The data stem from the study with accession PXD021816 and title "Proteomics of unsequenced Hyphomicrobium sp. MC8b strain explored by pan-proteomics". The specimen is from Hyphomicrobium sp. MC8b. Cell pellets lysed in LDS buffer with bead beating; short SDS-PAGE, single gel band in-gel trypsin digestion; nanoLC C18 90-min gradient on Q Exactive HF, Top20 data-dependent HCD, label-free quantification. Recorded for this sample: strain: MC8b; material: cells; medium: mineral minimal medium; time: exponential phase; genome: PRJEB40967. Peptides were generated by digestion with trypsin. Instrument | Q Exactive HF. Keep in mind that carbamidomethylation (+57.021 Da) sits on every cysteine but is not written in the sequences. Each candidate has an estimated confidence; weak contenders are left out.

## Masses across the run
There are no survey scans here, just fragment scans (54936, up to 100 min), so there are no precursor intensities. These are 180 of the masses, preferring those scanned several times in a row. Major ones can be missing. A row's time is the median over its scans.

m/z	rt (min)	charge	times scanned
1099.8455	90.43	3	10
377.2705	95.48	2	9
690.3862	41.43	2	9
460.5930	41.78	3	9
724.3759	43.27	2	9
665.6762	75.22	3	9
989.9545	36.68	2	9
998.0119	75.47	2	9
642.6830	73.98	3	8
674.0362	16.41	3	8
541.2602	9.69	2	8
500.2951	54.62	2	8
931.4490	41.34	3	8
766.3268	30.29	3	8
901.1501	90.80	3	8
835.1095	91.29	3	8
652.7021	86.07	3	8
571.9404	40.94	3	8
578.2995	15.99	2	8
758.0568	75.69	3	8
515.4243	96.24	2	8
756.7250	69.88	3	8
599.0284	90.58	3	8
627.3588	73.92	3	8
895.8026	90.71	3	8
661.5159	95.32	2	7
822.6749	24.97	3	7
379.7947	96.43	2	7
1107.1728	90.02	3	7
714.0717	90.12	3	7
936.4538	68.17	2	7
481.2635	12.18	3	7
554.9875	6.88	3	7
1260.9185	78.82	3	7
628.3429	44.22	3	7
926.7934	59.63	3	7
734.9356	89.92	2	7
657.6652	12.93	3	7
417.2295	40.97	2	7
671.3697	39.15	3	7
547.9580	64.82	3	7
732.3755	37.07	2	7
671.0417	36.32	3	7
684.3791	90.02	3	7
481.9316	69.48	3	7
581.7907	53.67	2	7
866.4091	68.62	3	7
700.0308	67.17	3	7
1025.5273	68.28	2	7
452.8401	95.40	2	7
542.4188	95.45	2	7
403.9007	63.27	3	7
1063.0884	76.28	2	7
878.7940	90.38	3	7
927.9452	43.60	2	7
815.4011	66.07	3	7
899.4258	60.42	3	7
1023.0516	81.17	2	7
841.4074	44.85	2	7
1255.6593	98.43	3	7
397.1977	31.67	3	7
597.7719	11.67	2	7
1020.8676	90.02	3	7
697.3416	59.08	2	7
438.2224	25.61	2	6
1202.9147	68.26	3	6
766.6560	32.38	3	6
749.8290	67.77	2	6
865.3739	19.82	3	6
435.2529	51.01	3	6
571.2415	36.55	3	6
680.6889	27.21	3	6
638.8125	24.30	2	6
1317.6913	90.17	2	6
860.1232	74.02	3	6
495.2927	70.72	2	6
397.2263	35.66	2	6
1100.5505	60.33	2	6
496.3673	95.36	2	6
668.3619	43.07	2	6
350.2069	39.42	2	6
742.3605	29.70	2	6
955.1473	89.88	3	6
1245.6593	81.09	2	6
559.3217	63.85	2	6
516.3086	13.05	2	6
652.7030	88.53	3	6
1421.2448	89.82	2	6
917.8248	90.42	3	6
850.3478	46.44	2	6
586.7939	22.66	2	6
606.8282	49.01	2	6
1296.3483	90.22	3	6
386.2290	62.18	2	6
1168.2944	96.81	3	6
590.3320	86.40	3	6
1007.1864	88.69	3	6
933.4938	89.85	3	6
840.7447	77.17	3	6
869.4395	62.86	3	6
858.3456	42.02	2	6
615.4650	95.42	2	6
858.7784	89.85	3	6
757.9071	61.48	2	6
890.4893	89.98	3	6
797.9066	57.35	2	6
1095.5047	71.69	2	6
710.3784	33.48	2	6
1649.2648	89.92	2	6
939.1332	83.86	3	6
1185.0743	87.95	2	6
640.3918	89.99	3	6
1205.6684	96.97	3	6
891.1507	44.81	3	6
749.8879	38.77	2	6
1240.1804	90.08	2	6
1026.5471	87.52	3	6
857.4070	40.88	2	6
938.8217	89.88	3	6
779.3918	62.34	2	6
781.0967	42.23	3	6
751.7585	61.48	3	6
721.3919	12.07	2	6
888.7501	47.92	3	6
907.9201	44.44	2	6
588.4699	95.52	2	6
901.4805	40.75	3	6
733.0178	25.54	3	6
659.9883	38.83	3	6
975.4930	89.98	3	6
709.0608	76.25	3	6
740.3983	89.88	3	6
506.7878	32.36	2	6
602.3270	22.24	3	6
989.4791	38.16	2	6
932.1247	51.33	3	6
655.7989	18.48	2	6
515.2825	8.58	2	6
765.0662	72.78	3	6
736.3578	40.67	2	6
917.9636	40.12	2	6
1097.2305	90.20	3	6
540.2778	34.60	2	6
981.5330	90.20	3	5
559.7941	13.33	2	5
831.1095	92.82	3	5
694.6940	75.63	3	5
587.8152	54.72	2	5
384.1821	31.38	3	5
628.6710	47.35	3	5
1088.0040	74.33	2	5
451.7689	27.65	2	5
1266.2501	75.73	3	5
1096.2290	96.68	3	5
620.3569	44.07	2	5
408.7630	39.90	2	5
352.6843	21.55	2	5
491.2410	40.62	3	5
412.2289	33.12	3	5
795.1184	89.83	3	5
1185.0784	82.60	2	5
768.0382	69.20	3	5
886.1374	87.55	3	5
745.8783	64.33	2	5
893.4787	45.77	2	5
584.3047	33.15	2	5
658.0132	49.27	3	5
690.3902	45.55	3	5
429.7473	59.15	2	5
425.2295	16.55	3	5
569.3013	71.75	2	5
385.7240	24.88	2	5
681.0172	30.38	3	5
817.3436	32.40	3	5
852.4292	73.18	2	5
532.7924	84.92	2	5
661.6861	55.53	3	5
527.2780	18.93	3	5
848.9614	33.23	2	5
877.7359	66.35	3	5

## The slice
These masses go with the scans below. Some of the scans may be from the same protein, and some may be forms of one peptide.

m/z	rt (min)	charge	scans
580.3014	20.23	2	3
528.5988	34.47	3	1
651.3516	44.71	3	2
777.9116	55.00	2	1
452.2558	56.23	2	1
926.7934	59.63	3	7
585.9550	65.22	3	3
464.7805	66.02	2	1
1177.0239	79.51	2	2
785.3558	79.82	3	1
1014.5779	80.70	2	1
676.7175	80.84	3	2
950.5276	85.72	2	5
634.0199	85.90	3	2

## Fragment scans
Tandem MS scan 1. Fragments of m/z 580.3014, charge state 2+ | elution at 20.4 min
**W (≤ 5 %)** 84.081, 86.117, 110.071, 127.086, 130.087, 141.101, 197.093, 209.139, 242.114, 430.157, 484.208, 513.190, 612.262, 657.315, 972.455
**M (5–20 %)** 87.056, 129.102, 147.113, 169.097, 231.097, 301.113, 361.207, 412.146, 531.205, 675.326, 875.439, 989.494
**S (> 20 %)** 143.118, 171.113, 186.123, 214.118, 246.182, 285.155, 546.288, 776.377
Assignments: y1+ +K = 147.113 | y2+ +V = 246.182 | y7+ = 776.377 | y8+ +V = 875.439 | y9+ +N = 989.494 | b2+ +AV = 171.113 | b3+ +N = 285.155 | b7+ = 657.315 | y1-H2O+ = 129.102 | y1-NH3+ = 130.087 | y9-NH3+ = 972.455 | a2+ = 143.118 | internal-VN-CO = 186.123 | internal-VN = 214.118 | Imm-K-NH3 = 84.081 | Imm-N = 87.056
Suggested sequence: AVNVSEGQEVK (confidence 0.99)

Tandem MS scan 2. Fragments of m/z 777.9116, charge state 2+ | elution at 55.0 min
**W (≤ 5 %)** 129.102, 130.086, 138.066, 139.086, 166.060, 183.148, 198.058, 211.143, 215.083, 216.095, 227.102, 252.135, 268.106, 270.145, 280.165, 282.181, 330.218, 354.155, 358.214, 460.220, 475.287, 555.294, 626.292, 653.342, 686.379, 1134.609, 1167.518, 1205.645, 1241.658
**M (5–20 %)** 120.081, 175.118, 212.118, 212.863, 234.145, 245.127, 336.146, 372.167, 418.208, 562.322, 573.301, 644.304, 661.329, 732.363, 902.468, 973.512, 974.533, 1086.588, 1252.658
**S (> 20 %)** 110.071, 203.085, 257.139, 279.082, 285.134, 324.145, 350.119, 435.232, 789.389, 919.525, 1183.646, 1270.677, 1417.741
Assignments: y1+ +R = 175.118 | y3+ +PY = 435.232 | y5+ +PE = 661.329 | y6+ +A = 732.363 | y7+ +G = 789.389 | y8+ +I = 902.468 | y9+ +A = 973.512 | y10+ +L = 1086.588 | y11+ +P = 1183.646 | y12+ +S = 1270.677 | y13+ +F = 1417.741 | b2+ +HF = 285.134 | b3+ +S = 372.167 | b6+ +PLA = 653.342 | y3-NH3+ = 418.208 | y5-NH3+ = 644.304 | y12-H2O+ = 1252.658 | b3-H2O+ = 354.155 | a2+ = 257.139 | internal-PL-CO = 183.148 | internal-PL = 211.143 | internal-PE = 227.102 | internal-PLA = 282.181 | Imm-H = 110.071 | Imm-F = 120.081
Suggested sequence: HFSPLAIGAPEPYR (confidence 0.90)
Likely co-fragmented peptide: M[Oxidation]MAASQPFISGAISK (2+, m/z 777.89): y2+ = 234.145 | b2+ = 279.082 | b3+ = 350.119 | y5+ = 475.287 | y6+ = 562.322 | y9+ = 919.525 | y11+ = 1134.609 | y12+ = 1205.645

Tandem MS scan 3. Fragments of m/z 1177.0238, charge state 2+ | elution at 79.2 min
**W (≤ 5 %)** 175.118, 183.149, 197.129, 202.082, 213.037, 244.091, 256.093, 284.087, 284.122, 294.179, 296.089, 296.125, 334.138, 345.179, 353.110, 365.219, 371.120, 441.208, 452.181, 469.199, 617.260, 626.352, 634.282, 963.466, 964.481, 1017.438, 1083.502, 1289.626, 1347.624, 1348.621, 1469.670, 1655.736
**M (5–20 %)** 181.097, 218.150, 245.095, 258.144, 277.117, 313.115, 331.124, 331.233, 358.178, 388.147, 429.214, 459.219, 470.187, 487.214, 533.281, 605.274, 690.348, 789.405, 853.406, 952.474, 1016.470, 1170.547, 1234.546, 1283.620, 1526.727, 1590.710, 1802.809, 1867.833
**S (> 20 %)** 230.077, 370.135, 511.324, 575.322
Assignments: y2+ +AK = 218.150 | y3+ +I = 331.233 | y5+ +PM[Oxidation] = 575.322 | y6+ +D = 690.348 | y7+ +Y = 853.406 | y8+ +Y = 1016.470 | y10+ +SM = 1234.546 | y11+ +I = 1347.624 | y14+ +GGE = 1590.710 | b2+ +ND = 230.077 | b3+ +T = 331.124 | b4+ +G = 388.147 | b5+ +V = 487.214 | b6+ +F = 634.282 | y5-CH4SO+ = 511.324 | y6-CH4SO+ = 626.352 | y8-CH4SO+ = 952.474 | y10-CH4SO+ = 1170.547 | y14-CH4SO+ = 1526.727 | b3-H2O+ = 313.115 | b4-H2O+ = 370.135 | b4-NH3+ = 371.120 | b5-H2O+ = 469.199 | b5-NH3+ = 470.187 | b6-NH3+ = 617.260 | a2+ = 202.082 | a5+ = 459.219 | internal-EGG = 244.091 | internal-PM[Oxidation] = 245.095 | internal-TGV = 258.144 | internal-FE = 277.117 | internal-FEG = 334.138 | internal-PM[Oxidation]I = 358.178 | internal-PM[Oxidation]IA = 429.214 | y11+ M+1 = 1348.621
Suggested sequence: NDTGVFEGGEISMYYDPM[Oxidation]IAK (confidence 0.80) / NDTGVFEGGEISMYYDP[Oxidation]MIAK (confidence 0.20)

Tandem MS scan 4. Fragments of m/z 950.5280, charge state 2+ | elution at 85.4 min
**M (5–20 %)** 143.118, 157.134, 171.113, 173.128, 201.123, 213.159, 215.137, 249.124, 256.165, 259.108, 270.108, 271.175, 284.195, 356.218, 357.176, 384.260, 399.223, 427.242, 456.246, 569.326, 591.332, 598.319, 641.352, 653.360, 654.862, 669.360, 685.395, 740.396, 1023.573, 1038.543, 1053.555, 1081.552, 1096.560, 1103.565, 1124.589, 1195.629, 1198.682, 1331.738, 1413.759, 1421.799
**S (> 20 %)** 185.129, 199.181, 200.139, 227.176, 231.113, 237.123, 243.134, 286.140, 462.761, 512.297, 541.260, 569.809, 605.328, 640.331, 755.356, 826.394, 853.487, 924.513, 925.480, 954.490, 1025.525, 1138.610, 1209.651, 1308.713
Assignments: y2+ +FA = 237.123 | b2+ +VA = 171.113 | b4+ +AK[Methyl] = 384.260 | b7+ +PGD = 653.360 | b8+ +S = 740.396 | b9++ +L = 427.242 | b10+ +A = 924.513 | b10++ = 462.761 | b11++ +V = 512.297 | b12+ +D = 1138.610 | b12++ = 569.809 | b13+ +A = 1209.651 | b13++ = 605.328 | b14+ +V = 1308.713 | b14++ = 654.862 | b15+ +I = 1421.799 | a2+ = 143.118 | internal-LA-CO = 157.134 | internal-SL-CO = 173.128 | internal-LA = 185.129 | internal-IL-CO = 199.181 | internal-SL = 201.123 | internal-VI = 213.159 | internal-LE-CO = 215.137 | internal-IL = 227.176 | internal-LE = 243.134 | internal-PGD = 270.108 | internal-LAV = 284.195 | internal-AVD = 286.140 | internal-ILE = 356.218 | internal-AVDA = 357.176 | internal-LAVD = 399.223 | internal-PGDSLA = 541.260
Suggested sequence: VAAK[Methyl]PGDSLAVDAVILEFA (confidence 0.45) / VAAKPGD[Methyl]SLAVDAVILEFA (confidence 0.05)

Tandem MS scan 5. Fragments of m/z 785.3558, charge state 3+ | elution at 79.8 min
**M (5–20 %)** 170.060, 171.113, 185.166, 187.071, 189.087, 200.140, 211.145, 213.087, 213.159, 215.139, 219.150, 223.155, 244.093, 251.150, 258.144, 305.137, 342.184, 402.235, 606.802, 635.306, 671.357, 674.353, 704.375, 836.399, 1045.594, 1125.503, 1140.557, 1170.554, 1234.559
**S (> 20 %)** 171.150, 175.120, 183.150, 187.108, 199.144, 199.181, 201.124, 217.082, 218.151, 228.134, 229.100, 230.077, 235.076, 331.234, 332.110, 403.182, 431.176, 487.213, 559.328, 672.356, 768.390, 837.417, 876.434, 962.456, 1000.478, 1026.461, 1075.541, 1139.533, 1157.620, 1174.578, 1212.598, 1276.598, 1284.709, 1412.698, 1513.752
Assignments: y2+ +AK = 218.151 | y3+ +I = 331.234 | y5+ +PM = 559.328 | y6+ +D = 674.353 | y7+ +Y = 837.417 | y8+ +Y = 1000.478 | b2+ +ND = 230.077 | b5+ +TGV = 487.213 | y2-H2O+ = 200.140 | y2-NH3+ = 201.124 | y10-CH4SO+ = 1170.554 | internal-EGG = 244.093 | internal-TGV = 258.144 | internal-PMI = 342.184
Suggested sequence: NDTGVFEGGEISM[Oxidation]YYDPMIAK picked at isotope +1 (confidence 0.90)

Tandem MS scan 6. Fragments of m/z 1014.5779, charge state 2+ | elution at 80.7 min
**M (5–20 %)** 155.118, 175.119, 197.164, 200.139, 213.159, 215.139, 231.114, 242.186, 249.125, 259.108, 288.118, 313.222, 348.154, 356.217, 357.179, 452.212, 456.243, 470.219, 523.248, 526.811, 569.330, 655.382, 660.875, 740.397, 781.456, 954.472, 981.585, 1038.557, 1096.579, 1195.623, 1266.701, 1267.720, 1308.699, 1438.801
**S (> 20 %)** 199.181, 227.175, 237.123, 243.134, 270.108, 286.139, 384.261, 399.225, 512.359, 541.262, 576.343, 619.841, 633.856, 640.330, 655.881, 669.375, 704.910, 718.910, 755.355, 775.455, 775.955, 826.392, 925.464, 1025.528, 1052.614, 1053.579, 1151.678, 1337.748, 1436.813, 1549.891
Assignments: y2+ +FA = 237.123 | b2+ +K[Methyl]V = 242.186 | b3+ +A = 313.222 | b4+ +A = 384.261 | b5+ +K = 512.359 | b8+ +PGD = 781.456 | b11+ +SLA = 1052.614 | b11++ = 526.811 | b12+ +V = 1151.678 | b12++ = 576.343 | b13+ +D = 1266.701 | b13++ = 633.856 | b14+ +A = 1337.748 | b14++ = 669.375 | b15+ +V = 1436.813 | b15++ = 718.910 | b16+ +I = 1549.891 | b16++ = 775.455 | y3-H2O+ = 348.154 | internal-IL-CO = 199.181 | internal-AK = 200.139 | internal-VI = 213.159 | internal-LE-CO = 215.139 | internal-IL = 227.175 | internal-LE = 243.134 | internal-PGD = 270.108 | internal-AVD = 286.139 | internal-ILE = 356.217 | internal-AVDA = 357.179 | internal-LAVD = 399.225 | internal-PGDSLA = 541.262 | b16++ M+1 = 775.955
Suggested sequence: K[Methyl]VAAKPGDSLAVDAVILEFA (confidence 0.85)

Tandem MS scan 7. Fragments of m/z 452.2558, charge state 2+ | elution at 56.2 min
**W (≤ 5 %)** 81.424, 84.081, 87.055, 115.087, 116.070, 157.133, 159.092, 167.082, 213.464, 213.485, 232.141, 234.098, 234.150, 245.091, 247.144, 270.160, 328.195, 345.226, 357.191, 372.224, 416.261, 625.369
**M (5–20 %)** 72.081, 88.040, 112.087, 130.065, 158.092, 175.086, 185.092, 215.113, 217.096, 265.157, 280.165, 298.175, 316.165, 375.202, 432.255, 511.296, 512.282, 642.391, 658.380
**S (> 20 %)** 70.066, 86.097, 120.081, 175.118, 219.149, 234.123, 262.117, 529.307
Assignments: y1+ +R = 175.118 | y2+ +G = 232.141 | y3+ +I = 345.226 | y4+ +S = 432.255 | y5+ +P = 529.307 | y5++ = 265.157 | y6+ +L = 642.391 | b2+ +NF = 262.117 | b3+ +L = 375.202 | y1-NH3+ = 158.092 | y2-NH3+ = 215.113 | y3-NH3+ = 328.195 | y5-H2O+ = 511.296 | y5-NH3+ = 512.282 | y6-NH3+ = 625.369 | b2-NH3+ = 245.091 | b3-H2O+ = 357.191 | a1+ = 87.055 | a2+ = 234.123 | internal-PS-H2O = 167.082 | internal-PS = 185.092 | internal-LPS-H2O = 280.165 | internal-LPS = 298.175 | Imm-P = 70.066 | Imm-L/I = 86.097 | Imm-R-NH3 = 112.087 | Imm-F = 120.081
Suggested sequence: NFLPSIGR (confidence 0.99)

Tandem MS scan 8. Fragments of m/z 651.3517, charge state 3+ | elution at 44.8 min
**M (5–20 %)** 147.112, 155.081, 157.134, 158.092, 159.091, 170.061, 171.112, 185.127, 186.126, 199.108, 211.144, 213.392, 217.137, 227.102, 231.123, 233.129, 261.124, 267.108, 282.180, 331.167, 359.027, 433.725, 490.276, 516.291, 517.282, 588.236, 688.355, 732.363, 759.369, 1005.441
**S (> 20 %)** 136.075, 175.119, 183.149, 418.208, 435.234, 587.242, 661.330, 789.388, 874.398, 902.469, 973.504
Against scan 2, the neutral mass is about 397.22 Da heavier. Shared peaks include that scan's y1+, y3+, y5+, y6+, y7+, y8+ and y9+.
Assignments: y1+ +R = 175.119 | y3+ +PY = 435.234 | y5+ +PE = 661.330 | y5++ = 331.167 | y6+ +A = 732.363 | y7+ +G = 789.388 | y8+ +I = 902.469 | y9+ +A = 973.504 | b2+ +TP = 199.108 | b8++ = 433.725 | b9++ +L = 490.276 | y1-NH3+ = 158.092 | y3-NH3+ = 418.208 | b5-H2O+ = 517.282 | a2+ = 171.112 | internal-PL-CO = 183.149 | internal-PL = 211.144 | internal-PE = 227.102 | internal-PY-CO = 233.129 | internal-PY = 261.124 | internal-PLA = 282.180 | Imm-Y = 136.075
Suggested sequence: TPAKHFSPLAIGAPEPYR (confidence 0.99)
Likely co-fragmented peptide: LAIMDQDGANVR (2+, m/z 651.83): b2+ = 185.127 | y5+ = 516.291 | y7+ = 759.369 | y8+ = 874.398 | y9+ = 1005.441

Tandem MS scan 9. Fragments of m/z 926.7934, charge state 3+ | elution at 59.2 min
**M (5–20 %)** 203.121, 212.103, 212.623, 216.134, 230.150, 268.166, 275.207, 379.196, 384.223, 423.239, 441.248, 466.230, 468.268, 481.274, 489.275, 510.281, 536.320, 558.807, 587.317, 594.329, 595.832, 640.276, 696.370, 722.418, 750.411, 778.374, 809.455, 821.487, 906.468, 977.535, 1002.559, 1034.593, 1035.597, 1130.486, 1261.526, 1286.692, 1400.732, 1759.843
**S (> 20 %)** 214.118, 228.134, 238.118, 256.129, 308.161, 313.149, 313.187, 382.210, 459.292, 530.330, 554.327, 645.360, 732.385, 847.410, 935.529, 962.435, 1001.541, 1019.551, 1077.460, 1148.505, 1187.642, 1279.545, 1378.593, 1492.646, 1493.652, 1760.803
Assignments: none
Suggested sequence: none found

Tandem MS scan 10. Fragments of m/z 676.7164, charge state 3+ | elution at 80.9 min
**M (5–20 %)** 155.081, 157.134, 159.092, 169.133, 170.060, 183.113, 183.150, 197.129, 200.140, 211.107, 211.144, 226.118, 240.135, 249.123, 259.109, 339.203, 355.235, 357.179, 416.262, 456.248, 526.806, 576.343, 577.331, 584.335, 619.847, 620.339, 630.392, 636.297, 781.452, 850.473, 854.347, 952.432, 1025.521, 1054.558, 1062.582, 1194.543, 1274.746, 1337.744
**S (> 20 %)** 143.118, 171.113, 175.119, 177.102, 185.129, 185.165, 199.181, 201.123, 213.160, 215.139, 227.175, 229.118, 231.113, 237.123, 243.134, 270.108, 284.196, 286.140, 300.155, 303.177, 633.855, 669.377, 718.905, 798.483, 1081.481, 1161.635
Assignments: y2+ +FA = 237.123 | b8+ = 781.452 | b11++ +SLA = 526.806 | b12++ +V = 576.343 | b13++ +D = 633.855 | b14+ +A = 1337.744 | b14++ = 669.377 | b15++ +V = 718.905 | b9-H2O+ = 850.473
Suggested sequence: K[Methyl]VAAKPGDSLAVDAVILEFA (confidence 0.30) / KVAAKPGD[Methyl]SLAVDAVILEFA (confidence 0.05)

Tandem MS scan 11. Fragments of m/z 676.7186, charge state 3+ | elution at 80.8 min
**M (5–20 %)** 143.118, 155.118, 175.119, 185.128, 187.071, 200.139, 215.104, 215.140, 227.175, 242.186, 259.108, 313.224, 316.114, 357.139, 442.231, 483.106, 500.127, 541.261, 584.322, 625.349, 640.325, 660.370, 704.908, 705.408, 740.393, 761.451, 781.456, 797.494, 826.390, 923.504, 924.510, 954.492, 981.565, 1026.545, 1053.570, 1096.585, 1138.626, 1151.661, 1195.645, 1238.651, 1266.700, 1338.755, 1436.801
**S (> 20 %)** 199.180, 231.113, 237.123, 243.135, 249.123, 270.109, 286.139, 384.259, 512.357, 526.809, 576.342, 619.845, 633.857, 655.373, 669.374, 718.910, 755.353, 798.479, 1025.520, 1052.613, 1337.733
Same neutral mass as scan 6, at another charge and at about the same time. The peaks in common include that scan's b12++, b13+, b13++, b14+, b14++, b15+, b15++ and y2+.
Assignments: y2+ +FA = 237.123 | b2+ +K[Methyl]V = 242.186 | b3+ +A = 313.224 | b4+ +A = 384.259 | b5+ +K = 512.357 | b8+ +PGD = 781.456 | b10+ +SL = 981.565 | b11+ +A = 1052.613 | b11++ = 526.809 | b12+ +V = 1151.661 | b12++ = 576.342 | b13+ +D = 1266.700 | b13++ = 633.857 | b14+ +A = 1337.733 | b14++ = 669.374 | b15+ +V = 1436.801 | b15++ = 718.910 | b13-NH3++ = 625.349 | b14-H2O++ = 660.370 | internal-LA = 185.128 | internal-DA = 187.071 | internal-IL-CO = 199.180 | internal-AK = 200.139 | internal-VD = 215.104 | internal-LE-CO = 215.140 | internal-IL = 227.175 | internal-LE = 243.135 | internal-PGD = 270.109 | internal-AVD = 286.139 | internal-PGDS = 357.139 | internal-PGDSLA = 541.261
Suggested sequence: K[Methyl]VAAKPGDSLAVDAVILEFA (confidence 0.90)

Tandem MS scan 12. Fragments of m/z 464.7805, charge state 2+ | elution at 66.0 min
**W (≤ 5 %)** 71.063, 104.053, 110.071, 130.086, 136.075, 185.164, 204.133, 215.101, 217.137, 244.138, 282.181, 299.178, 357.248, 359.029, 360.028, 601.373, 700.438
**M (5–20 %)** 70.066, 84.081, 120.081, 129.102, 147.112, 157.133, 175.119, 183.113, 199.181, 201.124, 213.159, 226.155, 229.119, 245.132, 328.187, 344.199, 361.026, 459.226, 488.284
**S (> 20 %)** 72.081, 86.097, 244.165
Assignments: y1+ +K = 147.112 | y2+ +P = 244.165 | y3+ +L = 357.248 | y4+ +M = 488.284 | y5+ +I = 601.373 | y6+ +V = 700.438 | b2+ +LD = 229.119 | b3+ +V = 328.187 | y1-H2O+ = 129.102 | y1-NH3+ = 130.086 | y2-H2O+ = 226.155 | a2+ = 201.124 | internal-VI-CO = 185.164 | internal-VI = 213.159 | internal-DV = 215.101 | internal-IM-CO = 217.137 | internal-IM = 245.132 | internal-VIM = 344.199 | internal-DVIM = 459.226 | Imm-P = 70.066 | Imm-V = 72.081 | Imm-K-NH3 = 84.081 | Imm-L/I = 86.097 | Imm-M = 104.053
Suggested sequence: LDVIMLPK (confidence 0.99)

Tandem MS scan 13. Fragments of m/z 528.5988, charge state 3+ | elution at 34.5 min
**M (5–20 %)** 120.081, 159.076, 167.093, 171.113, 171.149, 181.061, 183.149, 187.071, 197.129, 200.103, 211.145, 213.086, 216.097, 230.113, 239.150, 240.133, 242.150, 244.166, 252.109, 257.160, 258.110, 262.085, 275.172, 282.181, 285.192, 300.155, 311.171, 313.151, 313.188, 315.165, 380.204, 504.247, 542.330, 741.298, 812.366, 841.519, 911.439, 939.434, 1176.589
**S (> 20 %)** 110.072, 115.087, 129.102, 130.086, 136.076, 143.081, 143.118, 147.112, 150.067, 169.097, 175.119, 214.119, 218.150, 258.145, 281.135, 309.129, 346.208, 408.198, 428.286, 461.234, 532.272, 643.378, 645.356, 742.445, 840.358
Assignments: y1+ +K = 147.112 | y2+ +Q = 275.172 | y3+ +A = 346.208 | y4+ +D = 461.234 | y5+ +A = 532.272 | y6+ +L = 645.356 | y11+ = 1176.589 | b3+ +VGG = 214.119 | b5+ +GH = 408.198 | b9+ = 840.358 | b10+ +V = 939.434 | y1-NH3+ = 130.086 | y2-H2O+ = 257.160 | y2-NH3+ = 258.145 | a2+ = 129.102 | a5+ = 380.204 | a9+ = 812.366 | a10+ = 911.439 | internal-GGH = 252.109 | internal-ADA = 258.110 | internal-LAD = 300.155 | internal-GGGH = 309.129 | Imm-H = 110.072 | Imm-Y = 136.076
Suggested sequence: VGGGHPDYGVLADAQK (confidence 0.99)

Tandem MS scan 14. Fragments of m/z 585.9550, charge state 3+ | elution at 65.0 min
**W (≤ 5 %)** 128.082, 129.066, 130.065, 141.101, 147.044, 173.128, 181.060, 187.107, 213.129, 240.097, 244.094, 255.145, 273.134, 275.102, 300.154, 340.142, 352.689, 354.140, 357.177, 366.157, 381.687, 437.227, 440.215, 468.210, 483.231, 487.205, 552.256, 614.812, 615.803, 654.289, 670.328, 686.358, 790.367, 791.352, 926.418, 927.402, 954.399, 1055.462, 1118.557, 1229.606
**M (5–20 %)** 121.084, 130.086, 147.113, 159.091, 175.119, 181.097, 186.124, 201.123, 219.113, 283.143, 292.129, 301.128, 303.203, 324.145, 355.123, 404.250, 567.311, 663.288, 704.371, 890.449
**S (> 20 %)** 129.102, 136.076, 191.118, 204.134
Assignments: y1+ +K = 147.113 | y2+ +G = 204.134 | y3+ +V = 303.203 | y4+ +T = 404.250 | y5+ +Y = 567.311 | y6+ +H = 704.371 | y6++ = 352.689 | y7+ +W = 890.449 | y9+ +DL = 1118.557 | b2+ +AF = 219.113 | y1-H2O+ = 129.102 | y1-NH3+ = 130.086 | y2-H2O+ = 186.124 | y2-NH3+ = 187.107 | y6-H2O+ = 686.358 | y10-NH3+ = 1229.606 | y10-H2O++ = 614.812 | a2+ = 191.118 | internal-TV-CO = 173.128 | internal-TV = 201.123 | internal-QD = 244.094 | internal-HY-CO = 273.134 | internal-YQ = 292.129 | internal-HY = 301.128 | internal-WH = 324.145 | internal-QDL = 357.177 | internal-LWH = 437.227 | internal-WHY = 487.205 | internal-DLWH = 552.256 | Imm-Y = 136.076 | Imm-W = 159.091
Suggested sequence: AFYQQDLWHYTVGK (confidence 0.99)

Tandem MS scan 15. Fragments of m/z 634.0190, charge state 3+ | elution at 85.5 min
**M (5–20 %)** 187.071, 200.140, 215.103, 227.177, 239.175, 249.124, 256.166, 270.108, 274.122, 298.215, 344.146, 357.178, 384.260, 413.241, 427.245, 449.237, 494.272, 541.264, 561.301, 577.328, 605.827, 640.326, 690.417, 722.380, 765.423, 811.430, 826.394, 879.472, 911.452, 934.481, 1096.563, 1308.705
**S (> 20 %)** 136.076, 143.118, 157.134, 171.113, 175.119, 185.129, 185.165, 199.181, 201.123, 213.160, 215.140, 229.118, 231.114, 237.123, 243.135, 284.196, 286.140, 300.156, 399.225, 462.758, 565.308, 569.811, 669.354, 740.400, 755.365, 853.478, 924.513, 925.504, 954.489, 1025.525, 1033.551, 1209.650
Compared with scan 11, the neutral mass is about 128.10 Da lighter. Recurring here: that scan's y2+. Moved by the same mass, divided by the ion's charge: scan 11's b5+ to 384.260 (b4+ here), b10+ to 853.478 (b9+ here), b11+ to 924.513 (b10+ here), b11++ to 462.758 (b10++ here), b13++ to 569.811 (b12++ here).
Assignments: y2+ +FA = 237.123 | b2+ +VA = 171.113 | b4+ +AK[Methyl] = 384.260 | b8+ = 740.400 | b9+ +L = 853.478 | b9++ = 427.245 | b10+ +A = 924.513 | b10++ = 462.758 | b12++ +VD = 569.811 | b13+ +A = 1209.650 | b14+ +V = 1308.705 | b8-H2O+ = 722.380 | b12-NH3++ = 561.301 | a2+ = 143.118 | internal-PGD = 270.108 | internal-LAV = 284.196 | internal-AVD = 286.140 | internal-AVDA = 357.178 | internal-LAVD = 399.225 | internal-PGDSLA = 541.264
Suggested sequence: VAAK[Methyl]PGDSLAVDAVILEFA (confidence 0.55) / VAAKPGD[Methyl]SLAVDAVILEFA (confidence 0.25)

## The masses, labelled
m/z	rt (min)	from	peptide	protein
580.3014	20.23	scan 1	AVNVSEGQEVK	propionyl-CoA carboxylase (A0A1I7N249)
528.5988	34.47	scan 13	VGGGHPDYGVLADAQK	a variant or close relative of HpcH/HpaI aldolase (N0BB05)
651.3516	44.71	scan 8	TPAKHFSPLAIGAPEPYR	HpcH/HpaI aldolase (N0BB05)
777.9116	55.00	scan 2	HFSPLAIGAPEPYR	HpcH/HpaI aldolase (N0BB05)
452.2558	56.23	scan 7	NFLPSIGR	propionyl-CoA carboxylase (A0A1I7N249)
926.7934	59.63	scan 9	unlabelled	-
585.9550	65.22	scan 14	AFYQQDLWHYTVGK	a variant or close relative of HpcH/HpaI aldolase (N0BB05)
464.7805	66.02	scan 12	LDVIMLPK	a variant or close relative of HpcH/HpaI aldolase (N0BB05)
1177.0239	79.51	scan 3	NDTGVFEGGEISMYYDPM[Oxidation]IAK (site uncertain)	propionyl-CoA carboxylase (A0A1I7N249)
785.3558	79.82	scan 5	NDTGVFEGGEISM[Oxidation]YYDPMIAK picked at isotope +1	propionyl-CoA carboxylase (A0A1I7N249)
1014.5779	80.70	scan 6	K[Methyl]VAAKPGDSLAVDAVILEFA	propionyl-CoA carboxylase (A0A1I7N249)
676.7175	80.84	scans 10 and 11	K[Methyl]VAAKPGDSLAVDAVILEFA	propionyl-CoA carboxylase (A0A1I7N249)
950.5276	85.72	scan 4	VAAK[Methyl]PGDSLAVDAVILEFA (only a guess)	propionyl-CoA carboxylase (A0A1I7N249), if the peptide is right
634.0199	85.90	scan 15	VAAK[Methyl]PGDSLAVDAVILEFA (uncertain)	propionyl-CoA carboxylase (A0A1I7N249), if the peptide is right

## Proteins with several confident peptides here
- Scans 1, 3, 5, 6, 7 and 11: 4 peptides of propionyl-CoA carboxylase (SAMN04488557_1054, A0A1I7N249, Hyphomicrobium facile). These scans cover residues 365-372, 391-411, 634-644 and 671-690 of its 690 residues. Scans 4, 10 and 15 may belong here too.
- Scans 2, 8, 12, 13 and 14: 5 peptides of HpcH/HpaI aldolase (HYPDE_30183, N0BB05, Hyphomicrobium denitrificans) or of its close relatives.